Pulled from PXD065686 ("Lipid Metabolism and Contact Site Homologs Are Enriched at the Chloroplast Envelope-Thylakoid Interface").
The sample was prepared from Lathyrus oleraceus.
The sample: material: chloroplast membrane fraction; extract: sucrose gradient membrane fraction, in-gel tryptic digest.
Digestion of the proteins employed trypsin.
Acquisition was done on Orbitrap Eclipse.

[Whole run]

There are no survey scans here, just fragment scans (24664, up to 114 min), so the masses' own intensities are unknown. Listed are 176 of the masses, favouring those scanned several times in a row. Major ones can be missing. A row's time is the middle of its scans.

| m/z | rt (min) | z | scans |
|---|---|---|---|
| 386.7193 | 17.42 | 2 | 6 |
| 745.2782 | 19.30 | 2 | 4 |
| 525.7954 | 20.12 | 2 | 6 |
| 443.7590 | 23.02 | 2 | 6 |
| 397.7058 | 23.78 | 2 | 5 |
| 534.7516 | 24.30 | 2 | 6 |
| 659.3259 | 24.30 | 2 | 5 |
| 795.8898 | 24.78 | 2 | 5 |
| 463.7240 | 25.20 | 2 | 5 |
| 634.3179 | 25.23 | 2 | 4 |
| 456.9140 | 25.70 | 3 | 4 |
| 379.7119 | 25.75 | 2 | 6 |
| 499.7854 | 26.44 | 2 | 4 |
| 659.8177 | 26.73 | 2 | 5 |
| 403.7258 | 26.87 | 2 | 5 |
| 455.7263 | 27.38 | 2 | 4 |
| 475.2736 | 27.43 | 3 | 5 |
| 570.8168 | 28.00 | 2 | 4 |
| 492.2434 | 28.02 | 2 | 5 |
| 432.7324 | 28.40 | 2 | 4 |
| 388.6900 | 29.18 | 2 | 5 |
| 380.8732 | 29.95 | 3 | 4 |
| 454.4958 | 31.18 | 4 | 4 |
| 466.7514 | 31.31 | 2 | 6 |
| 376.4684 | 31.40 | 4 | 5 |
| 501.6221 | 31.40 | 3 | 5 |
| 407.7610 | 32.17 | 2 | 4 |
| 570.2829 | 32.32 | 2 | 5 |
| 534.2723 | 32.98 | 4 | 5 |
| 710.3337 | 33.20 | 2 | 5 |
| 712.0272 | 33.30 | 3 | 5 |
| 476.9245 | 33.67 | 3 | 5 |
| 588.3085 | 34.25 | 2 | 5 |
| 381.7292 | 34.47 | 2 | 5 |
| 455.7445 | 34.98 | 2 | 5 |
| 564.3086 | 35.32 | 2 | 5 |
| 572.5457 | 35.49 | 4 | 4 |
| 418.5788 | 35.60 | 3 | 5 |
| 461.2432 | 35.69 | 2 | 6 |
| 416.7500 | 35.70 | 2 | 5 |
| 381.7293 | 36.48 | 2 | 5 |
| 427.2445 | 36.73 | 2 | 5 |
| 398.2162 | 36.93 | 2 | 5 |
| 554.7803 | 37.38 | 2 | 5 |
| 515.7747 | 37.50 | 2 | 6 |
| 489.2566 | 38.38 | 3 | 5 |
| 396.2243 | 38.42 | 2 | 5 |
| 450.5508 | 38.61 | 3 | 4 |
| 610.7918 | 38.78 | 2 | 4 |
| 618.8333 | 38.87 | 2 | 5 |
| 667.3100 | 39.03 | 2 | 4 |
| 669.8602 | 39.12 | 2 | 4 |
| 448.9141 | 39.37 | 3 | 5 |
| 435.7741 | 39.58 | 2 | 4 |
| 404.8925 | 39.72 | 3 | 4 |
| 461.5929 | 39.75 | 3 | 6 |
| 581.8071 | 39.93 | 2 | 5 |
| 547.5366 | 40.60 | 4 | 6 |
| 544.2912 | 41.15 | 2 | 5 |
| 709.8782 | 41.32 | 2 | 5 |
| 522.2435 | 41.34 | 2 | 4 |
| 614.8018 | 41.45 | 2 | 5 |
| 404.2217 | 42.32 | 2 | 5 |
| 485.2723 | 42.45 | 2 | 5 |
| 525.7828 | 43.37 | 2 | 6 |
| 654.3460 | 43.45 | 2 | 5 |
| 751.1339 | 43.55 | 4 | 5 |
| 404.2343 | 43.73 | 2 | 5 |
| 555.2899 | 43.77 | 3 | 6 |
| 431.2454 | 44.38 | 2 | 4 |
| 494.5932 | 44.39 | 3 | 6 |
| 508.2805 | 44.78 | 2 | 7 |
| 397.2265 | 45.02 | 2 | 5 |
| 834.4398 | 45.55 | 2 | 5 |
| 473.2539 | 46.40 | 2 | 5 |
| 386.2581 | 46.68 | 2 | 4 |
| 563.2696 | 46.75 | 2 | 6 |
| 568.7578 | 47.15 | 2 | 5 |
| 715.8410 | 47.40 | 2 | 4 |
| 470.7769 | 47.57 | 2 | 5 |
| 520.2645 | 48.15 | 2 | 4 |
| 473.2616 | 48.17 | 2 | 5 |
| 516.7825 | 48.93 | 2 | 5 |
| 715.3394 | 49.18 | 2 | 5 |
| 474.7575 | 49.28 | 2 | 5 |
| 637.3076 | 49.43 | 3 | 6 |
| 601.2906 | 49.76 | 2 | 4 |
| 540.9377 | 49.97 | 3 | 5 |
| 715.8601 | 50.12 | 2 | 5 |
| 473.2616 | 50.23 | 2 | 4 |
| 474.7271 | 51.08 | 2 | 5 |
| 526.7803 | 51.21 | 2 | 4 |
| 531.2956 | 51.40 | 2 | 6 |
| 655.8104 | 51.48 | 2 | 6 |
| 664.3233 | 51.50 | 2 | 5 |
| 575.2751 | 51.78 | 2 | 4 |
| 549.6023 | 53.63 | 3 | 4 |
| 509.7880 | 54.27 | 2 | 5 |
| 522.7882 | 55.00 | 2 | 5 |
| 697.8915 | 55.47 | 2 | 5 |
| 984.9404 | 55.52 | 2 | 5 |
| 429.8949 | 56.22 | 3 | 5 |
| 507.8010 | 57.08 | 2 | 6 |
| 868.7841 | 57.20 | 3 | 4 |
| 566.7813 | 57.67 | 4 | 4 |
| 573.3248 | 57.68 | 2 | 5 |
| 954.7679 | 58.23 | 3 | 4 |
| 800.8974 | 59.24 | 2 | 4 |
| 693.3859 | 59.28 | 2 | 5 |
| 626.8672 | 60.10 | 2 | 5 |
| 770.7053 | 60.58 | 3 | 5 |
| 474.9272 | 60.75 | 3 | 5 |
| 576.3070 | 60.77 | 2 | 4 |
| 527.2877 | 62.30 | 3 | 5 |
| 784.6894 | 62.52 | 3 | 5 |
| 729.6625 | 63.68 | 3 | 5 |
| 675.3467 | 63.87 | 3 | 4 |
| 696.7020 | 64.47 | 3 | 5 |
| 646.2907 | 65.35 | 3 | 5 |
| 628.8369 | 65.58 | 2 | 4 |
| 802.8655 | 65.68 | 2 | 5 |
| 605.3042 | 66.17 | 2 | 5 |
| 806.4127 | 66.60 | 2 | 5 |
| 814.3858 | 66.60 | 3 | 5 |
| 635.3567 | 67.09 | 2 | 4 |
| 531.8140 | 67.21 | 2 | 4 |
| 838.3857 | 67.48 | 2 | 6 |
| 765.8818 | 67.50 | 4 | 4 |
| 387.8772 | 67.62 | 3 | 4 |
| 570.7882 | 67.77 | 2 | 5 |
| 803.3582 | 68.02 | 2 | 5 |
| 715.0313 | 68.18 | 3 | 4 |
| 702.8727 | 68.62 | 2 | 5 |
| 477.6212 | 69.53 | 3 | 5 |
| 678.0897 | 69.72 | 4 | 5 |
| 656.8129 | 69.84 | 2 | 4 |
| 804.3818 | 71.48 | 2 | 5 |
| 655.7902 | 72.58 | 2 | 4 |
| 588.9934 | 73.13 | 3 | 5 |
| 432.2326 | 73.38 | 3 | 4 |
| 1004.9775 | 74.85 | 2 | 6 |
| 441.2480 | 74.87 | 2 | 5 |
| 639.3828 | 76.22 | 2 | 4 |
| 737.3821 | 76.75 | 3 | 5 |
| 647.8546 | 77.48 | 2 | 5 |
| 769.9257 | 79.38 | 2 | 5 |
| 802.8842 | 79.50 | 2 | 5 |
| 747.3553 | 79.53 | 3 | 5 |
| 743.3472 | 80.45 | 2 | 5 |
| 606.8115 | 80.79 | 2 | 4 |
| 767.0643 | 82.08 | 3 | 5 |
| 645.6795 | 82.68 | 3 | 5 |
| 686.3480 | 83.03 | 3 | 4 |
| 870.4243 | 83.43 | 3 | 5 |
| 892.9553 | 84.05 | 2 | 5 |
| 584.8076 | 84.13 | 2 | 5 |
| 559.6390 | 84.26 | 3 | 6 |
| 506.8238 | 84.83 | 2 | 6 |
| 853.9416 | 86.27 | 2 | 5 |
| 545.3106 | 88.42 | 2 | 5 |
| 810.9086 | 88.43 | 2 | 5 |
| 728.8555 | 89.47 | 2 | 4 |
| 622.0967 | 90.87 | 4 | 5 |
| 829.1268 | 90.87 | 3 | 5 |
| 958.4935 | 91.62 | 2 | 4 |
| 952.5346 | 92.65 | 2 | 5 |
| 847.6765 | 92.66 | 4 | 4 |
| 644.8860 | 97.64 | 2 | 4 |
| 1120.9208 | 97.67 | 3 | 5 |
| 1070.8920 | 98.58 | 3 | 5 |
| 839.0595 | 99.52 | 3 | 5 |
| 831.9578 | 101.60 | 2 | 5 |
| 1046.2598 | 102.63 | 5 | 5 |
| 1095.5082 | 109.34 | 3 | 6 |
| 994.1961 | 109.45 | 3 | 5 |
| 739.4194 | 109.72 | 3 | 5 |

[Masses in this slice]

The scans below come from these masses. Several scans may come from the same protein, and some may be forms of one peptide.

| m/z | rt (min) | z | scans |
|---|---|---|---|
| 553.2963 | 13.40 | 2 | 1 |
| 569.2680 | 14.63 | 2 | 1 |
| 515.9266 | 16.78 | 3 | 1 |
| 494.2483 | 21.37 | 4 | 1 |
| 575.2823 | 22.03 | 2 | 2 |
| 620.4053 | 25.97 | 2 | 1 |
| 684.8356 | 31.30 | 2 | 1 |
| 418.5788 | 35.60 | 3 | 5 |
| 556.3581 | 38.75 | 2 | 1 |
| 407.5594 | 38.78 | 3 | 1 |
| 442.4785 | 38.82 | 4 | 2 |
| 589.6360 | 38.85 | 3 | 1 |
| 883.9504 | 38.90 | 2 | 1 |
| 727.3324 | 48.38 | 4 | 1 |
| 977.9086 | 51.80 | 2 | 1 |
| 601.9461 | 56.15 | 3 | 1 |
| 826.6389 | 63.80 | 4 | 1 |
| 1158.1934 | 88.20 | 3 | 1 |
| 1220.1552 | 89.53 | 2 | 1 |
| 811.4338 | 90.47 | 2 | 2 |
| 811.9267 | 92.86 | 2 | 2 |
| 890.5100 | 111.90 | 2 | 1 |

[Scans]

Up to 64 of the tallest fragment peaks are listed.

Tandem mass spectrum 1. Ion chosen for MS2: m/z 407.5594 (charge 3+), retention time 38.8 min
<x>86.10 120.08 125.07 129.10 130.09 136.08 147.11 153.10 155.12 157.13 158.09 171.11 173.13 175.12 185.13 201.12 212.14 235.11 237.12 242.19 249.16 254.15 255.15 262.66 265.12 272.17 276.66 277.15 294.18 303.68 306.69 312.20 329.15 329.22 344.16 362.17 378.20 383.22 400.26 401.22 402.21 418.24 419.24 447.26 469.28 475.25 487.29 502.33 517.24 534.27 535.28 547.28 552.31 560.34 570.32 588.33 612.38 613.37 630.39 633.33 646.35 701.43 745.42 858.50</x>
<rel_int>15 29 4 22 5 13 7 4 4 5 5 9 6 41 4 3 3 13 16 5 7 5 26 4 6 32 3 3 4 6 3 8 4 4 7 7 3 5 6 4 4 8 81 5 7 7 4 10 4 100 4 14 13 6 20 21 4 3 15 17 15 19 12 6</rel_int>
Possible peptides:
1) KLSASTVDFPR 0.99
From: Carotenoid 9,10(9',10')-cleavage dioxygenase 1 (CCD1, Q8LP17)
Fragment assignments:
86.10: imm L/I
120.08: imm F
158.09: y1-NH3
173.13: internal LS-CO
175.12: y1
201.12: internal LS
242.19: b2
255.15: y2-NH3
272.17: y2
329.22: b3
362.17: internal VDF
400.26: b4
402.21: y3-NH3
419.24: y3
469.28: b5-H2O
475.25: b9++
487.29: b5
517.24: y4-NH3
534.27: y4
560.34: a6
570.32: b6-H2O
588.33: b6
633.33: y5

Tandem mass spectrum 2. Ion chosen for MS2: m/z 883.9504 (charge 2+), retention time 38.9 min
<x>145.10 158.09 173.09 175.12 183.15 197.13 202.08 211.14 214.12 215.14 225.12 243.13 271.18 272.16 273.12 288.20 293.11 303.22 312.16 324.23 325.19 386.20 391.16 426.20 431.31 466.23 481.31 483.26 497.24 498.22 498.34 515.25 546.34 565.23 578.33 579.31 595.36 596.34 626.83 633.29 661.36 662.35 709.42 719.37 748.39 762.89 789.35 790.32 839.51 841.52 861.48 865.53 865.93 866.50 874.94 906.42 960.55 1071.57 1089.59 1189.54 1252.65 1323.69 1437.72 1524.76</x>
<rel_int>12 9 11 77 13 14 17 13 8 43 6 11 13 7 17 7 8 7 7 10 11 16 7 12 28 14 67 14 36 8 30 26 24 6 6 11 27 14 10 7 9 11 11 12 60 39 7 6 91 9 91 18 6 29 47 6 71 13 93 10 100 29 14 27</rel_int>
Possible peptides:
1) EISNAYEVLSDDKKR 0.99
From: DnaJ homologue (P92424)
Fragment assignments:
158.09: y1-NH3
175.12: y1
202.08: internal SN
215.14: a2
225.12: b2-H2O
243.13: b2
273.12: internal SNA
293.11: internal YE
303.22: y2
312.16: b3-H2O
386.20: internal ISNA
426.20: b4-H2O
431.31: y3
497.24: b5-H2O
498.22: b5-NH3
515.25: b5
546.34: y4
626.83: y10++
661.36: y5
662.35: y11++
719.37: y12++
748.39: y6
762.89: y13++
789.35: b7-H2O
790.32: b7-NH3
861.48: y7
874.94: precursor-H2O++
906.42: b8
960.55: y8
1071.57: y9-H2O
1089.59: y9
1252.65: y10
1323.69: y11
1437.72: y12
1524.76: y13

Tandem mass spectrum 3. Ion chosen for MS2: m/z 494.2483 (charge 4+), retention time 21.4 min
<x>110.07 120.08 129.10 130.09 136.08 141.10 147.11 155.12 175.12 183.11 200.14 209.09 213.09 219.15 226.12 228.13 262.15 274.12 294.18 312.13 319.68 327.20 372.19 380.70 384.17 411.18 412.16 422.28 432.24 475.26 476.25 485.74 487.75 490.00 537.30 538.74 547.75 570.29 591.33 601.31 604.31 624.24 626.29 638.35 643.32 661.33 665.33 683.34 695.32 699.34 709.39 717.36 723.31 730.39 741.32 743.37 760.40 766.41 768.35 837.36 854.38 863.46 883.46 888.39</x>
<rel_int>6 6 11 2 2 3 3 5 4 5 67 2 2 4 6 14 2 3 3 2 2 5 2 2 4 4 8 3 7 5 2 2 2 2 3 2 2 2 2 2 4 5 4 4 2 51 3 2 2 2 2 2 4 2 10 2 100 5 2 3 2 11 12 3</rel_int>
Possible peptides:
1) QYHPDVNKEPGATDKFK 0.99
From: DnaJ homologue (P92424)
Fragment assignments:
110.07: imm H
120.08: imm F
129.10: y1-H2O
130.09: y1-NH3
136.08: imm Y
147.11: y1
226.12: internal PGA
274.12: b2-H2O
294.18: y2
312.13: b5-H2O++
319.68: y5++
372.19: internal NKE
411.18: b3-H2O
412.16: b3-NH3
422.28: y3
432.24: y8++
487.75: y9-H2O++
490.00: precursor-NH3++++
537.30: y4
547.75: b9-NH3++
570.29: internal PGATDK
624.24: b5-NH3
638.35: y5
683.34: internal PDVNKE
709.39: y6
723.31: b6-NH3
766.41: y7
768.35: b14-NH3++
837.36: b7-NH3
854.38: b7
863.46: y8
Likely interfering peptide: NIVGENVSR/2 at m/z 494.26, with y1 175.12, b2 228.13, y2 262.15, b3 327.20, y4 475.26, y5 604.31, y6 661.33, y7 760.40

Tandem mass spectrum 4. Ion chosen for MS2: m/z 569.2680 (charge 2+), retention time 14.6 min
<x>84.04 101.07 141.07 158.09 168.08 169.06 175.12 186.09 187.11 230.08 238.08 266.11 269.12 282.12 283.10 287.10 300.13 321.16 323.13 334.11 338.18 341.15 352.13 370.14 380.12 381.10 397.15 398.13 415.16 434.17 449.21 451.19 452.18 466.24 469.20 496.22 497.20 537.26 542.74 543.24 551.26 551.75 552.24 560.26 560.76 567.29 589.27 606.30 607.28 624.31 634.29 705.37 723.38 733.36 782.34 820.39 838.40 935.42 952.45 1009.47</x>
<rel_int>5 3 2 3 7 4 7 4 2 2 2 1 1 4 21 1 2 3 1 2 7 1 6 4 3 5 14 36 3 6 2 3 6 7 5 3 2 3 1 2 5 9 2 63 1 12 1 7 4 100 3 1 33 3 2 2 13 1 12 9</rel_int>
Possible peptides:
1) QGNDVGTQYR 0.99
From: peptide-methionine (S)-S-oxide reductase (KIW84_020300, A0A9D4Y6R3)
Fragment assignments:
84.04: imm Q-NH3
101.07: a1
158.09: a2
168.08: b2-H2O
169.06: b2-NH3
175.12: y1
186.09: b2
230.08: internal ND
282.12: b3-H2O
283.10: b3-NH3
287.10: internal GND
300.13: b3
321.16: y2-NH3
338.18: y2
397.15: b4-H2O
398.13: b4-NH3
415.16: b4
449.21: y3-NH3
466.24: y3
496.22: b5-H2O
497.20: b5-NH3
560.26: precursor-H2O++
560.76: precursor-NH3++
567.29: y4
606.30: y5-H2O
607.28: y5-NH3
624.31: y5
705.37: y6-H2O
723.38: y6
782.34: b8-H2O
820.39: y7-H2O
838.40: y7
935.42: y8-NH3
952.45: y8
1009.47: y9

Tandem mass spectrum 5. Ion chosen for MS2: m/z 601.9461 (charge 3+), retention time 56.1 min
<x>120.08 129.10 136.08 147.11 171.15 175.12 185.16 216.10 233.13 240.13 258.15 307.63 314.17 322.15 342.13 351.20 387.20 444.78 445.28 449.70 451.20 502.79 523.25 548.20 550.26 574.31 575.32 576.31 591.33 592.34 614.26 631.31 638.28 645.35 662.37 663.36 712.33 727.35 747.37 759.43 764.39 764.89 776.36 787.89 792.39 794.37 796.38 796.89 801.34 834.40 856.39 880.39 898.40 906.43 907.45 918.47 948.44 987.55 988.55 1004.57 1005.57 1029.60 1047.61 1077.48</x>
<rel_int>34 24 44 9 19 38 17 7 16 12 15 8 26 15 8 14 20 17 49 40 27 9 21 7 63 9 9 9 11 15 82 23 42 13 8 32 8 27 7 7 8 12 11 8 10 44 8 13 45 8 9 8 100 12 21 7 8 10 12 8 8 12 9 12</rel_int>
Possible peptides:
1) EKLDNFSNELYEM[Oxidation]R 0.99
From: Carotenoid 9,10(9',10')-cleavage dioxygenase 1 (CCD1, Q8LP17)
Fragment assignments:
120.08: imm F
136.08: imm Y
175.12: y1
240.13: b2-H2O
258.15: y2-CH4SO
307.63: y4++
322.15: y2
387.20: y3-CH4SO
451.20: y3
550.26: y4-CH4SO
614.26: y4
727.35: y5
747.37: b6
792.39: y6-CH4SO
834.40: b7
856.39: y6
906.43: y7-CH4SO
948.44: b8
1077.48: b9

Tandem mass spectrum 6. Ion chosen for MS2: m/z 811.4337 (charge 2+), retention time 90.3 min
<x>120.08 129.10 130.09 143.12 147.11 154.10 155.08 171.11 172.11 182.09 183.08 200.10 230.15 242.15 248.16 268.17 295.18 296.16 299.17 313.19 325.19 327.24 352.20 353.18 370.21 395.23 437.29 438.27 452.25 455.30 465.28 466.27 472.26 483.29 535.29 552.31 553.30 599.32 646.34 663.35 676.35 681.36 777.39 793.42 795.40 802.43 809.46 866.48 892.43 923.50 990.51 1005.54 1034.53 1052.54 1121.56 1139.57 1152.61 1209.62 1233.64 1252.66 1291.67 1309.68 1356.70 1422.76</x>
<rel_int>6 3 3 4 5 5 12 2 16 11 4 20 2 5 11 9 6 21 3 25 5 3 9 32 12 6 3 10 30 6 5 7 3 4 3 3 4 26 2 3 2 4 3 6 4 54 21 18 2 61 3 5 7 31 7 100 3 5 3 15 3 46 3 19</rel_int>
Possible peptides:
1) QALGLSEGGPLFGFTK 0.99
From: Photosystem II 22 kDa protein, chloroplastic (KIW84_052636, A0A0N7BU01)
Fragment assignments:
120.08: imm F
129.10: y1-H2O
130.09: y1-NH3
143.12: internal LG-CO
147.11: y1
155.08: internal GP
171.11: internal LG
172.11: a2
182.09: b2-H2O
183.08: b2-NH3
200.10: b2
230.15: y2-H2O
242.15: internal ALG
248.16: y2
268.17: internal GPL
295.18: b3-H2O
296.16: b3-NH3
313.19: b3
325.19: internal GGPL
352.20: b4-H2O
353.18: b4-NH3
370.21: b4
395.23: y3
452.25: y4
455.30: a5
465.28: b5-H2O
466.27: b5-NH3
483.29: b5
552.31: b6-H2O
553.30: b6-NH3
599.32: y5
646.34: y13-H2O++
663.35: internal PLFGFT
681.36: b7-H2O
795.40: b9-H2O
802.43: precursor-H2O++
809.46: y7
866.48: y8
923.50: y9
1005.54: b11-H2O
1034.53: y10-H2O
1052.54: y10
1121.56: y11-H2O
1139.57: y11
1152.61: b12-H2O
1209.62: b13-H2O
1252.66: y12
1291.67: y13-H2O
1309.68: y13
1356.70: b14-H2O
1422.76: y14

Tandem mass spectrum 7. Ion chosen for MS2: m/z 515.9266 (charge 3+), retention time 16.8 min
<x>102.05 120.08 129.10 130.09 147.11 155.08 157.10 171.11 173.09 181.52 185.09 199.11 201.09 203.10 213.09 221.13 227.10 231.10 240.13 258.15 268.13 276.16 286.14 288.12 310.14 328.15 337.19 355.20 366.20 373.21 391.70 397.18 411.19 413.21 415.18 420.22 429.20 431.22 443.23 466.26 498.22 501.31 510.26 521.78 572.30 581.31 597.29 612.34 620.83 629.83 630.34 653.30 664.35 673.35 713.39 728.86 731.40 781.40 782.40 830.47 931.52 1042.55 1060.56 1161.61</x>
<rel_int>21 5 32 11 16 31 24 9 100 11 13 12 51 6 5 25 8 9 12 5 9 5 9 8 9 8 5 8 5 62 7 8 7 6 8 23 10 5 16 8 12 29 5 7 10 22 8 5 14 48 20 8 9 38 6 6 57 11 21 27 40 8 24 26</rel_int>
Possible peptides:
1) AESPTETVTEKPEK 0.99
From: DnaJ homologue (P92424)
Fragment assignments:
102.05: imm E
129.10: y1-H2O
130.09: y1-NH3
147.11: y1
157.10: internal SP-CO
171.11: internal PT-CO
173.09: a2
185.09: internal SP
199.11: internal PT
201.09: b2
203.10: internal TE-CO
213.09: internal TE-H2O
227.10: internal PE
231.10: internal TE
258.15: y2-H2O
268.13: internal SPT-H2O
276.16: y2
286.14: internal SPT
288.12: b3
310.14: internal PTE-H2O
328.15: internal PTE
355.20: y3-H2O
366.20: y6++
373.21: y3
415.18: internal ESPT
420.22: y11+++
429.20: internal PTET
466.26: y8++
501.31: y4
510.26: precursor-NH3+++
521.78: y9-H2O++
572.30: y10-H2O++
581.31: y10++
612.34: y5-H2O
620.83: y11-H2O++
629.83: y11++
630.34: y5
664.35: y12-H2O++
673.35: y12++
713.39: y6-H2O
728.86: y13-H2O++
731.40: y6
830.47: y7
931.52: y8
1042.55: y9-H2O
1060.56: y9
1161.61: y10

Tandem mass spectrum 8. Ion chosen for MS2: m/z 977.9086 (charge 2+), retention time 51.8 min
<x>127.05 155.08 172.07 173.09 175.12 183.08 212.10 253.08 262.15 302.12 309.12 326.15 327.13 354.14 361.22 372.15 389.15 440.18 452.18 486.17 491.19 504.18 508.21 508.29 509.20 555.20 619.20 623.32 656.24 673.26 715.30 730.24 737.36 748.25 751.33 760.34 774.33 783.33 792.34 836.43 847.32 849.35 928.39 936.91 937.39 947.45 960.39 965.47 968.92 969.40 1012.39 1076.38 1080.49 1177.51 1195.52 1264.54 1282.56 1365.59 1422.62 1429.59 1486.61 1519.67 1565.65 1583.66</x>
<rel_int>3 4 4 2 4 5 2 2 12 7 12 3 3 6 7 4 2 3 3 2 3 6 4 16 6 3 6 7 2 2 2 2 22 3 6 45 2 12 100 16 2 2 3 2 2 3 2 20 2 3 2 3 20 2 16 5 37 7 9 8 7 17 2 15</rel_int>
Possible peptides:
1) EAGNPGM[Oxidation]SDDEVNDFVSR 0.99
From: D-glycerate 3-kinase, chloroplastic (KIW84_058247, A0A9D4X5U6)
Fragment assignments:
155.08: internal PG
172.07: internal GN
173.09: a2
175.12: y1
183.08: b2-H2O
212.10: internal NP
262.15: y2
302.12: internal PGM[Oxidation]
326.15: internal GNPG
354.14: b4-H2O
361.22: y3
372.15: b4
389.15: internal PGM[Oxidation]S
452.18: b5-NH3
504.18: internal PGM[Oxidation]SD
508.21: b6-H2O
508.29: y4
509.20: b6-NH3
619.20: internal PGM[Oxidation]SDD
623.32: y5
656.24: b7-NH3
673.26: b7
715.30: y12++
737.36: y6
760.34: y14-CH4SO++
783.33: y14-H2O++
792.34: y14++
836.43: y7
849.35: y15++
947.45: y8-H2O
965.47: y8
1080.49: y9
1177.51: y10-H2O
1195.52: y10
1264.54: y11-H2O
1282.56: y11
1365.59: y12-CH4SO
1422.62: y13-CH4SO
1429.59: y12
1486.61: y13
1519.67: y14-CH4SO
1565.65: y14-H2O
1583.66: y14

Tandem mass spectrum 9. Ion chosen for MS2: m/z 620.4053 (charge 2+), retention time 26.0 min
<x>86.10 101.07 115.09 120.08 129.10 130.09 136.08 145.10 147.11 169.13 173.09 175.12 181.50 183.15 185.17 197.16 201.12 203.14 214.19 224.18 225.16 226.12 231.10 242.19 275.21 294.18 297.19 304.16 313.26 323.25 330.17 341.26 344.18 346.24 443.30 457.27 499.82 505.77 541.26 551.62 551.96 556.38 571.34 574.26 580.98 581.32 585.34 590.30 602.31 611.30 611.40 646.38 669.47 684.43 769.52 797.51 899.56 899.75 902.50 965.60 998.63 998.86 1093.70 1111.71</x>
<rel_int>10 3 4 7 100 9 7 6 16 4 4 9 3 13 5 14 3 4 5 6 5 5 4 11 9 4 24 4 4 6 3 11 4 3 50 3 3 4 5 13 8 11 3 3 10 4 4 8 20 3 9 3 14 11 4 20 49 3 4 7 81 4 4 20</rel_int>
Possible peptides:
1) KIVTEILPAKK 0.99
From: peptide-methionine (S)-S-oxide reductase (KIW84_020300, A0A9D4Y6R3)
Fragment assignments:
86.10: imm L/I
129.10: y1-H2O
130.09: y1-NH3
147.11: y1
201.12: internal VT
214.19: a2
224.18: b2-H2O
225.16: b2-NH3
231.10: internal TE
242.19: b2
275.21: y2
297.19: internal PAK
313.26: a3
323.25: b3-H2O
330.17: internal VTE
341.26: b3
344.18: internal TEI
346.24: y3
443.30: y4
457.27: internal TEIL
499.82: y9++
556.38: y5
571.34: b5
611.40: precursor-H2O++
669.47: y6
684.43: b6
769.52: a7
797.51: b7
899.56: y8
965.60: b9
998.63: y9
1093.70: b10
1111.71: y10

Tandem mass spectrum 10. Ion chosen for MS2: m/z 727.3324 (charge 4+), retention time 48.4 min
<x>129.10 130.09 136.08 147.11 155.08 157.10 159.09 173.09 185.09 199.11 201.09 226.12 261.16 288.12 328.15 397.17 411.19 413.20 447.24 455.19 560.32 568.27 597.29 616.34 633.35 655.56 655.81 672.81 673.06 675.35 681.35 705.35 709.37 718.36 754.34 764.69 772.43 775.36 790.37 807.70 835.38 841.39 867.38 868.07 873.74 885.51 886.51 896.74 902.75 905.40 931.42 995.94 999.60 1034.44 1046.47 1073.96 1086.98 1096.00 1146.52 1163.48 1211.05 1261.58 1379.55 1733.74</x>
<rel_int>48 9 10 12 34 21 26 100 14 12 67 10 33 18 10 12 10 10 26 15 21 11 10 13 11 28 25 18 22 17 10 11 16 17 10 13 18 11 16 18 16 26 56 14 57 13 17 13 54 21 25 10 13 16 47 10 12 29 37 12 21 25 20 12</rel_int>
Relative to scan 7, the neutral mass is about 1360.54 Da heavier. Shared peaks include that scan's b2, b3 and y1. Moved by the same mass, divided by the ion's charge: that scan's y3 to 1733.74 (y14 here), y6++ to 1046.47 (y17++ here), y8++ to 1146.52 (y19++ here), y10++ to 1261.58 (y21++ here), y11+++ to 873.74 (y22+++ here).
Possible peptides:
1) AESPTETVTEKPEKSEEEDDDLWNK 0.99
From: DnaJ homologue (P92424)
Fragment assignments:
129.10: y1-H2O
130.09: y1-NH3
147.11: y1
157.10: internal SP-CO
159.09: imm W
173.09: a2
185.09: internal SP
199.11: internal PT
201.09: b2
261.16: y2
288.12: b3
328.15: internal PTE
447.24: y3
560.32: y4
655.56: y22++++
655.81: y22++++ M+1
675.35: y5
754.34: y12++
764.69: y19+++
790.37: y6
807.70: y20+++
841.39: y21+++
867.38: y14++
873.74: y22+++
902.75: y23+++
905.40: y7
931.42: y15++
995.94: y16++
1034.44: y8
1046.47: y17++
1096.00: y18++
1146.52: y19++
1163.48: y9
1211.05: y20++
1261.58: y21++
1379.55: y11
1733.74: y14

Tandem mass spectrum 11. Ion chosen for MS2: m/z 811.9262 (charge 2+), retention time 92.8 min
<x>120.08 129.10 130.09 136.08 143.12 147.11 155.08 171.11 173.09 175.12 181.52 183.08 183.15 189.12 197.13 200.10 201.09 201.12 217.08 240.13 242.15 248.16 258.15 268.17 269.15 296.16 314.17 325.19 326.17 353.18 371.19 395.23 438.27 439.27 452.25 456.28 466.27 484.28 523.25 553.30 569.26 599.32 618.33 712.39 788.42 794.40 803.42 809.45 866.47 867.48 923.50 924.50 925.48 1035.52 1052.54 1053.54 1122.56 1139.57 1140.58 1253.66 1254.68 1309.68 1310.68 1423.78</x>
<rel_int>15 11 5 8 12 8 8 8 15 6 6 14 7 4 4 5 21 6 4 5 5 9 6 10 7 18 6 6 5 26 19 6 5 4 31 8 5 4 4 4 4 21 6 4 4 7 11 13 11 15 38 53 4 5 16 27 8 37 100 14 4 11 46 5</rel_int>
Relative to scan 6, this peptide measures about 0.98 Da heavier. Recurring here: that scan's y4, y5, y7, y8, y9, y10, y11 and y13. Moved by the same mass: scan 6's b2 to 201.09, b3 to 314.17, b4 to 371.19, b5 to 484.28.
Possible peptides:
1) Q[Deamidated]ALGLSEGGPLFGFTK 0.99
From: Photosystem II 22 kDa protein, chloroplastic (KIW84_052636, A0A0N7BU01)
Fragment assignments:
120.08: imm F
129.10: y1-H2O
130.09: y1-NH3
143.12: internal LG-CO
147.11: y1
155.08: internal GP
171.11: internal LG
173.09: a2
183.08: b2-H2O
201.09: b2
201.12: internal LS
217.08: internal SE
240.13: internal GLS-H2O
242.15: internal ALG
248.16: y2
258.15: internal GLS
268.17: internal GPL
296.16: b3-H2O
314.17: b3
325.19: internal GGPL
353.18: b4-H2O
371.19: b4
395.23: y3
452.25: y4
456.28: a5
466.27: b5-H2O
484.28: b5
553.30: b6-H2O
599.32: y5
809.45: y7
866.47: y8
923.50: y9
1035.52: y10-NH3
1052.54: y10
1122.56: y11-NH3
1139.57: y11
1309.68: y13

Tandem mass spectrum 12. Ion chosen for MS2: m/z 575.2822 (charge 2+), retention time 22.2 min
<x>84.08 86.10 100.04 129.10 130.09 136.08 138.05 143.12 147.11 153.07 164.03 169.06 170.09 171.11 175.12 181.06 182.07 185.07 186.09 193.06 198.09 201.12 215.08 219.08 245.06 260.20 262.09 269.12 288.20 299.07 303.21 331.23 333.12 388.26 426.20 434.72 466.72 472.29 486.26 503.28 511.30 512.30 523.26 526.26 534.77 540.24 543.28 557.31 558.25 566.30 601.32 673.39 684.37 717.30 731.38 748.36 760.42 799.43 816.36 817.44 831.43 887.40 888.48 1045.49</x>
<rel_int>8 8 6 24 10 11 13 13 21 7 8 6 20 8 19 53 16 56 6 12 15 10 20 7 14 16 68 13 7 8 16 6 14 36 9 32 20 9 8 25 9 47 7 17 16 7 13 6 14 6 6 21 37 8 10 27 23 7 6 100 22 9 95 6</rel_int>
Possible peptides:
1) NM[Oxidation]AGSVAN[Deamidated]GALK 0.99
From: DnaJ homologue (P92424)
Fragment assignments:
84.08: imm K-NH3
86.10: imm L/I
129.10: y1-H2O
130.09: y1-NH3
147.11: y1
198.09: b2-CH4SO
245.06: b2-NH3
260.20: y2
262.09: b2
269.12: b3-CH4SO
331.23: y3
333.12: b3
388.26: y4
503.28: y5
543.28: precursor-CH4SO++
673.39: y7
760.42: y8
799.43: y9-H2O
817.44: y9
888.48: y10

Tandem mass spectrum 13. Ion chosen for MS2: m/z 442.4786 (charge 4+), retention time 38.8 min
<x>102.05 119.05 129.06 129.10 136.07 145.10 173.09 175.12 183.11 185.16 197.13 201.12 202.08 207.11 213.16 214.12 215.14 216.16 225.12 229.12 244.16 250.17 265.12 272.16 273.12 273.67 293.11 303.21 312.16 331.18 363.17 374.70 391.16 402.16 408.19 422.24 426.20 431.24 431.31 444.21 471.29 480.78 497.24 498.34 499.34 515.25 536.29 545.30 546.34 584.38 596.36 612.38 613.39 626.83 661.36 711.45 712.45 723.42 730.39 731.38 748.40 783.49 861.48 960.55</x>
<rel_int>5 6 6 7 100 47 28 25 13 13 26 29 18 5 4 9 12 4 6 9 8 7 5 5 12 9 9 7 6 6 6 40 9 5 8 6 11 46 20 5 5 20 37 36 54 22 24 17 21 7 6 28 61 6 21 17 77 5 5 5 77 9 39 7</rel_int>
Same neutral mass as scan 2, at another charge and at about the same time. The peaks in common include scan 2's y2, y3, y4, y5, y6, y7, y8 and y10++.
Possible peptides:
1) EISNAYEVLSDDKKR 0.99
From: DnaJ homologue (P92424)
Fragment assignments:
102.05: a1
136.07: imm Y
175.12: y1
183.11: internal IS-H2O
185.16: internal VL-CO
201.12: internal IS
202.08: internal SN
213.16: internal VL
215.14: a2
216.16: y3++
225.12: b2-H2O
229.12: internal EV
265.12: internal YE-CO
273.12: internal SNA
273.67: y4++
293.11: internal YE
303.21: y2
312.16: b3-H2O
331.18: y5++
374.70: y6++
422.24: y7-H2O++
426.20: b4-H2O
431.24: y7++
431.31: y3
444.21: b4
480.78: y8++
497.24: b5-H2O
515.25: b5
536.29: y9-H2O++
545.30: y9++
546.34: y4
626.83: y10++
661.36: y5
730.39: y6-H2O
731.38: y6-NH3
748.40: y6
861.48: y7
960.55: y8
Likely interfering peptide: TAVNPLLR/2 at m/z 442.27, with b2 173.09, b3 272.16, y4 498.34, y5 612.38, y6 711.45

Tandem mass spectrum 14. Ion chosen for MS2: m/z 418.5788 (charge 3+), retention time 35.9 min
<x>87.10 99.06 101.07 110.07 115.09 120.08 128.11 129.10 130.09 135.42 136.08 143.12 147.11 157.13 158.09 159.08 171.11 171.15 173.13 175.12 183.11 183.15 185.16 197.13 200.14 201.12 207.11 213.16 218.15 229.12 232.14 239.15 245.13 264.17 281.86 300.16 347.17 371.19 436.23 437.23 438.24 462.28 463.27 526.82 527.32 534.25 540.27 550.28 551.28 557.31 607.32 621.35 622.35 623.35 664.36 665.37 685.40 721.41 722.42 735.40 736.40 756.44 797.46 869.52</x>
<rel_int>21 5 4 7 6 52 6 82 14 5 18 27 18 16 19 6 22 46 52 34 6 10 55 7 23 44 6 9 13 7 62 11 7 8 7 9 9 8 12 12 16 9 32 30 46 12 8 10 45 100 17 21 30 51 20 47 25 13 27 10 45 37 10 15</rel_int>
Possible peptides: none found

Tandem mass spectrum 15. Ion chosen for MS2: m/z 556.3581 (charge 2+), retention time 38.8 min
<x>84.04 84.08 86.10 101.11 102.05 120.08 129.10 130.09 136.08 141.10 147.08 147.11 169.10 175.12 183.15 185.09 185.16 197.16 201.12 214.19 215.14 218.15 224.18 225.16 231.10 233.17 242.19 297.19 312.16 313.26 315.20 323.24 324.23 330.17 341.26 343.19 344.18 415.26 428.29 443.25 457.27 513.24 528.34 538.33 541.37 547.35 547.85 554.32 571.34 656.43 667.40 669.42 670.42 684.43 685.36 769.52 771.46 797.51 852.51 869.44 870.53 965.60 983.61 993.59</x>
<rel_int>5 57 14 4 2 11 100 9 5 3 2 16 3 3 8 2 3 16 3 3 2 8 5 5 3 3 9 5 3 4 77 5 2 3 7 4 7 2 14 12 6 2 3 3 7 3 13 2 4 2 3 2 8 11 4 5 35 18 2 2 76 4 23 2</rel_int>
Relative to scan 9, this peptide measures about 128.09 Da lighter. Recurring here: that scan's b2, b3, b5, b6, b7, b9 and y1. Moved by the same mass: that scan's y3 to 218.15 (y2 here), y4 to 315.20 (y3 here), y5 to 428.29 (y4 here), y6 to 541.37 (y5 here), y8 to 771.46 (y7 here).
Possible peptides:
1) KIVTEILPAK 0.99
From: peptide-methionine (S)-S-oxide reductase (KIW84_020300, A0A9D4Y6R3)
Fragment assignments:
84.04: imm E-H2O
84.08: imm K-NH3
86.10: imm L/I
101.11: a1
102.05: imm E
129.10: y1-H2O
130.09: y1-NH3
141.10: internal PA-CO
147.11: y1
169.10: internal PA
201.12: y2-NH3
214.19: a2
218.15: y2
224.18: b2-H2O
225.16: b2-NH3
231.10: internal TE
242.19: b2
297.19: y3-H2O
312.16: internal VTE-H2O
313.26: a3
315.20: y3
323.24: b3-H2O
324.23: b3-NH3
330.17: internal VTE
341.26: b3
344.18: internal TEI
428.29: y4
443.25: internal IVTE
457.27: internal TEIL
541.37: y5
547.35: precursor-H2O++
547.85: precursor-NH3++
554.32: b5-NH3
571.34: b5
656.43: a6
667.40: b6-NH3
670.42: y6
684.43: b6
769.52: a7
771.46: y7
797.51: b7
852.51: y8-H2O
870.53: y8
965.60: b9
983.61: y9

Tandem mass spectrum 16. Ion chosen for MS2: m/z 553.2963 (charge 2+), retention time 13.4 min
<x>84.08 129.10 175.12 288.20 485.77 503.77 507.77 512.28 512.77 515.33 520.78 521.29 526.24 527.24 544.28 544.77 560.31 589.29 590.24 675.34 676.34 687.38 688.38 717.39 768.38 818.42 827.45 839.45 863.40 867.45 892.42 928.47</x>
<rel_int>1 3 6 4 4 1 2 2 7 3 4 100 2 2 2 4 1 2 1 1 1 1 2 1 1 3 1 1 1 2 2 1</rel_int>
Possible peptides:
1) STVTKGEDIR 0.90
From: DnaJ homologue (P92424)
Fragment assignments:
84.08: imm K-NH3
175.12: y1
288.20: y2
589.29: y5
717.39: y6

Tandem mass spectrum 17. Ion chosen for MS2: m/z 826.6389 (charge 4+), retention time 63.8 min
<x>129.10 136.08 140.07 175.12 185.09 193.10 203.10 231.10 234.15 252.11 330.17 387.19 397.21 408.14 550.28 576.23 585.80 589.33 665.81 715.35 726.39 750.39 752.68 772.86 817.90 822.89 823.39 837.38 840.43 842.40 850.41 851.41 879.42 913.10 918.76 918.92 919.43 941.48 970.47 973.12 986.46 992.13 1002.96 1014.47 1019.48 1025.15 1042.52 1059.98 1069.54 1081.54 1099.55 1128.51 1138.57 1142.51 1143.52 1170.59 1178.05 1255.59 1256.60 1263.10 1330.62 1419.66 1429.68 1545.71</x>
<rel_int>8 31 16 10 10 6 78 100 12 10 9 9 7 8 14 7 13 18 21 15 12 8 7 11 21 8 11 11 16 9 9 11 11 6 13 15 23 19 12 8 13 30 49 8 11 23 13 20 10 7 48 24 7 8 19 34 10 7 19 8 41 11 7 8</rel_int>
Possible peptides:
1) TEVGYTQGLVHNPAYEDVC[Carbamidomethyl]AGTTNHSEVVR 0.99
From: peptide-methionine (S)-S-oxide reductase (KIW84_020300, A0A9D4Y6R3)
Fragment assignments:
136.08: imm Y
175.12: y1
203.10: a2
231.10: b2
252.11: internal HN
330.17: b3
387.19: b4
408.14: internal YED
550.28: y10++
576.23: internal PAYED
585.80: y11++
589.33: y5
665.81: y12++
715.35: y13++
726.39: y6
752.68: y20+++
772.86: y14++
823.39: y22+++
837.38: y15++
840.43: y7
842.40: y23+++
918.76: y25+++
918.92: y16++
941.48: y8
973.12: y26+++
992.13: y27+++
1002.96: y18++
1025.15: y28+++
1042.52: y9
1059.98: y19++
1081.54: y10-H2O
1099.55: y10
1128.51: y20++
1170.59: y11
1178.05: y21++
1263.10: y23++
1330.62: y12
1429.68: y13

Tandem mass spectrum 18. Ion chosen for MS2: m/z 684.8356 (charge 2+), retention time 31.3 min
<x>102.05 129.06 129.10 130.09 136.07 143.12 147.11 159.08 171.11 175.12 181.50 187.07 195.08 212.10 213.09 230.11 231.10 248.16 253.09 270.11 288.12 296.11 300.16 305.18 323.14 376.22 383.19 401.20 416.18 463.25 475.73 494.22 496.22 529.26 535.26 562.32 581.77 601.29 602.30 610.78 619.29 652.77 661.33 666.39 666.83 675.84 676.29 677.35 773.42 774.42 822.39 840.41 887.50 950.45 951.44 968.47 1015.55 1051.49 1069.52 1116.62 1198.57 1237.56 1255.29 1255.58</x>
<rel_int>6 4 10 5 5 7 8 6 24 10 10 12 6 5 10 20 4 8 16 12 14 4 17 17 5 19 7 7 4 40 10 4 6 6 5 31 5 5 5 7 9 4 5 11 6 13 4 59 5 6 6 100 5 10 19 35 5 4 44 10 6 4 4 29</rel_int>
Possible peptides:
1) IGETQYDVSAGTK 0.99
From: DNA-directed RNA polymerase III subunit RPC4 (KIW84_074816, A0A9D4ZYL9)
Fragment assignments:
102.05: imm E
129.06: internal AG
129.10: y1-H2O
130.09: y1-NH3
136.07: imm Y
143.12: a2
147.11: y1
159.08: internal SA
171.11: b2
187.07: internal GE
212.10: internal TQ-H2O
213.09: internal ET-H2O
230.11: internal TQ
231.10: internal ET
248.16: y2
270.11: internal GET-H2O
288.12: internal GET
300.16: b3
305.18: y3
376.22: y4
383.19: b4-H2O
401.20: b4
416.18: internal GETQ
463.25: y5
475.73: y9-H2O++
529.26: b5
535.26: y10++
562.32: y6
619.29: y12-H2O++
675.84: precursor-H2O++
677.35: y7
822.39: y8-H2O
840.41: y8
950.45: y9-H2O
951.44: y9-NH3
968.47: y9
1069.52: y10
1237.56: y12-H2O
1255.58: y12

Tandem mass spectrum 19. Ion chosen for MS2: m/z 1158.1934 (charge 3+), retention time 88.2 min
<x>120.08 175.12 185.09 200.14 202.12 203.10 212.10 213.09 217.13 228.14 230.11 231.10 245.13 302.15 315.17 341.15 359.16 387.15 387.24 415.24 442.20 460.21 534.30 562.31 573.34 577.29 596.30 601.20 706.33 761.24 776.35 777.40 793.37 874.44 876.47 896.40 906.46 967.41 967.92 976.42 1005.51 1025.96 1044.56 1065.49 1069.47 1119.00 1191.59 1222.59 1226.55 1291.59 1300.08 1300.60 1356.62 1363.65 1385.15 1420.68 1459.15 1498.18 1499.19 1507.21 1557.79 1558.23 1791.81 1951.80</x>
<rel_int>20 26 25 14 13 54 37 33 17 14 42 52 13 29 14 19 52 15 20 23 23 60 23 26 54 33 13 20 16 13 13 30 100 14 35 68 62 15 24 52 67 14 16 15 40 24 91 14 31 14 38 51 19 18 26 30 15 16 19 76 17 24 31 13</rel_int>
Possible peptides:
1) TEQTPFGLFSQVSVC[Carbamidomethyl]PNC[Carbamidomethyl]GGDGEVISENC[Carbamidomethyl]RK 0.99
From: DnaJ homologue (P92424)
Fragment assignments:
120.08: imm F
200.14: internal QV-CO
202.12: internal QT-CO
203.10: a2
212.10: internal PN
213.09: b2-H2O
217.13: internal PF-CO
228.14: internal QV
230.11: internal QT
231.10: b2
245.13: internal PF
302.15: internal PFG
315.17: internal SQV
341.15: b3-H2O
359.16: b3
415.24: internal PFGL
442.20: b4-H2O
460.21: b4
562.31: internal PFGLF
577.29: y4
596.30: y10++
706.33: y5
776.35: y6-NH3
793.37: y6
874.44: b8
896.40: y16++
906.46: y7
967.41: y17-H2O++
967.92: y17-NH3++
976.42: y17++
1005.51: y8
1025.96: y18++
1069.47: y19++
1119.00: y20++
1191.59: y10
1226.55: y22++
1291.59: y23-NH3++
1300.08: y23++
1356.62: y24++
1363.65: y12
1385.15: y25++
1420.68: y13
1498.18: y27-H2O++
1507.21: y27++
1791.81: y16
1951.80: y17

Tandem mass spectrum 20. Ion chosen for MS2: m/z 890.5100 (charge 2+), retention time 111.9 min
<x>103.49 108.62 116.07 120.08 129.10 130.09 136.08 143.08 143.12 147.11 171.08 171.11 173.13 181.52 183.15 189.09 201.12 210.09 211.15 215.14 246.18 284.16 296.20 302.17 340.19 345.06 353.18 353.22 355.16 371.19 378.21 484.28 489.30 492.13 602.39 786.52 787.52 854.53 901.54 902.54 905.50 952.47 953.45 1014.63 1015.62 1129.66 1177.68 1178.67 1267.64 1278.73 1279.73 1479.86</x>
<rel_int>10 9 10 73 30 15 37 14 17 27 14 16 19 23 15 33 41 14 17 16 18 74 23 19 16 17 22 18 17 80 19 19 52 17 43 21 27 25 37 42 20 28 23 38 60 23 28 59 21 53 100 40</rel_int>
Possible peptides:
1) STISITYLDAILGSVVK 0.99
From: DnaJ homologue (P92424)
Fragment assignments:
129.10: y1-H2O
130.09: y1-NH3
136.08: imm Y
147.11: y1
171.08: b2-H2O
189.09: b2
246.18: y2
284.16: b3-H2O
302.17: b3
371.19: b4-H2O
484.28: b5-H2O
489.30: y5
602.39: y6
786.52: y8
901.54: y9
902.54: y9 M+1
1014.63: y10
1177.68: y11
1278.73: y12

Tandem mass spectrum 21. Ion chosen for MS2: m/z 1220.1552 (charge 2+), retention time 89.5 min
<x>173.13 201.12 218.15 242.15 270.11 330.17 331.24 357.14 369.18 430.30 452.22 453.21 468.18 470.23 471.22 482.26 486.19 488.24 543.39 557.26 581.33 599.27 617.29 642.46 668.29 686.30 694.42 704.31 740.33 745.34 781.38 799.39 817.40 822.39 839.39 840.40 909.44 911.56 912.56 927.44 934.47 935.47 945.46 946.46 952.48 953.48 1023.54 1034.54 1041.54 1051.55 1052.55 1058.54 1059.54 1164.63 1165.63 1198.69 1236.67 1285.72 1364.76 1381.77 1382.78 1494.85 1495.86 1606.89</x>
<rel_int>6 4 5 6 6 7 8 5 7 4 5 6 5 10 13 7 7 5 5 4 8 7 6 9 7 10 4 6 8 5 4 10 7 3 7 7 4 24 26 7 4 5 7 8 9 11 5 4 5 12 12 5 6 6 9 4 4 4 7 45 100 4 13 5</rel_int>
Possible peptides:
1) TVEGTSELQIPSGTQPGDVLVLAK 0.99
From: DnaJ homologue (P92424)
Fragment assignments:
173.13: a2
201.12: b2
218.15: y2
270.11: internal PGD
330.17: b3
331.24: y3
369.18: b4-H2O
430.30: y4
470.23: b5-H2O
471.22: internal PSGTQ
482.26: internal PGDVL
488.24: b5
543.39: y5
557.26: b6-H2O
581.33: internal PGDVLV
642.46: y6
686.30: b7-H2O
704.31: b7
799.39: b8-H2O
817.40: b8
911.56: y9
912.56: y9 M+1
927.44: b9-H2O
945.46: b9
946.46: b9 M+1
1058.54: b10
1059.54: b10 M+1
1364.76: y14-NH3
1381.77: y14
1494.85: y15

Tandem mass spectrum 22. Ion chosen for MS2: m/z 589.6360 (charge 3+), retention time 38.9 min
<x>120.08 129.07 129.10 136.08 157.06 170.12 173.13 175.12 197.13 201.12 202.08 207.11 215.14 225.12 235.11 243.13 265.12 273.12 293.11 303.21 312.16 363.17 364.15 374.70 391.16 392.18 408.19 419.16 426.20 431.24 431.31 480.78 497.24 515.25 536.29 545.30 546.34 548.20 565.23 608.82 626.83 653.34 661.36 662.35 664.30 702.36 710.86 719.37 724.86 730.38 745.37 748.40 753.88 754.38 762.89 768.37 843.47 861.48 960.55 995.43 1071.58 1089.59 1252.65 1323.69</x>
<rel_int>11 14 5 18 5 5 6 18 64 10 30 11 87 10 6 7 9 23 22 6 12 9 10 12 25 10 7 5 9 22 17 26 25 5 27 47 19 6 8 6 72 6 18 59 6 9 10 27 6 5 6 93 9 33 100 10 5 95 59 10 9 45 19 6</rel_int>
Same neutral mass as scan 2, in a different charge state and at about the same time. The peaks in common include that scan's y8, y9, y10, y10++, y11, y11++, y12++ and y13++.
Possible peptides:
1) EISNAYEVLSDDKKR 0.99
From: DnaJ homologue (P92424)
Fragment assignments:
136.08: imm Y
173.13: internal IS-CO
175.12: y1
201.12: internal IS
202.08: internal SN
207.11: internal AY-CO
215.14: a2
225.12: b2-H2O
235.11: internal AY
243.13: b2
265.12: internal YE-CO
273.12: internal SNA
293.11: internal YE
303.21: y2
312.16: b3-H2O
364.15: internal AYE
374.70: y6++
392.18: internal YEV
426.20: b4-H2O
431.24: y7++
431.31: y3
480.78: y8++
497.24: b5-H2O
536.29: y9-H2O++
545.30: y9++
546.34: y4
626.83: y10++
653.34: y11-H2O++
661.36: y5
662.35: y11++
710.86: y12-NH3++
719.37: y12++
730.38: y6-H2O
748.40: y6
753.88: y13-H2O++
754.38: y13-NH3++
762.89: y13++
843.47: y7-H2O
861.48: y7
960.55: y8
1071.58: y9-H2O
1089.59: y9
1252.65: y10
1323.69: y11

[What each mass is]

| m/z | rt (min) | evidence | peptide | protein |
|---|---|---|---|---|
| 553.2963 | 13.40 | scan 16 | STVTKGEDIR | DnaJ homologue (P92424) |
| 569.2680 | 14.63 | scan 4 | QGNDVGTQYR | peptide-methionine (S)-S-oxide reductase (A0A9D4Y6R3) |
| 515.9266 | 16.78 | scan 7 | AESPTETVTEKPEK | DnaJ homologue (P92424) |
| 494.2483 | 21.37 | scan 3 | QYHPDVNKEPGATDKFK | DnaJ homologue (P92424) |
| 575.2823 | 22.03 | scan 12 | NM[Oxidation]AGSVAN[Deamidated]GALK | DnaJ homologue (P92424) |
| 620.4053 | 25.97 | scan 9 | KIVTEILPAKK | peptide-methionine (S)-S-oxide reductase (A0A9D4Y6R3) |
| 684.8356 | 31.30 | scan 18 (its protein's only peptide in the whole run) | IGETQYDVSAGTK | DNA-directed RNA polymerase III subunit RPC4 (A0A9D4ZYL9) (rests on one peptide) |
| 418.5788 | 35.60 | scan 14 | unknown | - |
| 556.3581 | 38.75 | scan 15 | KIVTEILPAK | peptide-methionine (S)-S-oxide reductase (A0A9D4Y6R3) |
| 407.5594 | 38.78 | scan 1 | KLSASTVDFPR | CCD1 |
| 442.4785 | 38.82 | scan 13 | EISNAYEVLSDDKKR | DnaJ homologue (P92424) |
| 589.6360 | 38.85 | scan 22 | EISNAYEVLSDDKKR | DnaJ homologue (P92424) |
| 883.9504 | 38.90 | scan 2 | EISNAYEVLSDDKKR | DnaJ homologue (P92424) |
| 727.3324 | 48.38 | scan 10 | AESPTETVTEKPEKSEEEDDDLWNK | DnaJ homologue (P92424) |
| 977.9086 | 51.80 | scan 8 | EAGNPGM[Oxidation]SDDEVNDFVSR | D-glycerate 3-kinase, chloroplastic (A0A9D4X5U6) |
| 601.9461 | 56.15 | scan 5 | EKLDNFSNELYEM[Oxidation]R | CCD1 |
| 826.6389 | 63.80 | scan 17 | TEVGYTQGLVHNPAYEDVC[Carbamidomethyl]AGTTNHSEVVR | peptide-methionine (S)-S-oxide reductase (A0A9D4Y6R3) |
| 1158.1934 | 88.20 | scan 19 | TEQTPFGLFSQVSVC[Carbamidomethyl]PNC[Carbamidomethyl]GGDGEVISENC[Carbamidomethyl]RK | DnaJ homologue (P92424) |
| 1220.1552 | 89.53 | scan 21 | TVEGTSELQIPSGTQPGDVLVLAK | DnaJ homologue (P92424) |
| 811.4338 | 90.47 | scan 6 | QALGLSEGGPLFGFTK | Photosystem II 22 kDa protein, chloroplastic (A0A0N7BU01) |
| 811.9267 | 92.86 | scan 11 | Q[Deamidated]ALGLSEGGPLFGFTK | Photosystem II 22 kDa protein, chloroplastic (A0A0N7BU01) |
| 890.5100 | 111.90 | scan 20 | STISITYLDAILGSVVK | DnaJ homologue (P92424) |

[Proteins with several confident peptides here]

- Scans 1 and 5: 2 peptides of Carotenoid 9,10(9',10')-cleavage dioxygenase 1 (CCD1, Q8LP17). These scans cover residues 368-381 and 393-403 of its 541 residues.
- Scans 2, 3, 7, 10, 12, 13, 16, 19, 20, 21 and 22: 9 peptides of DnaJ homologue (P92424). These scans cover residues 97-128, 183-192, 247-277, 343-359, 362-385, 454-478 and 481-492 of its 498 residues.
- Scans 4, 9, 15 and 17: 4 peptides of peptide-methionine (S)-S-oxide reductase (KIW84_020300, A0A9D4Y6R3). These scans cover residues 125-154, 183-192 and 220-230 of its 266 residues.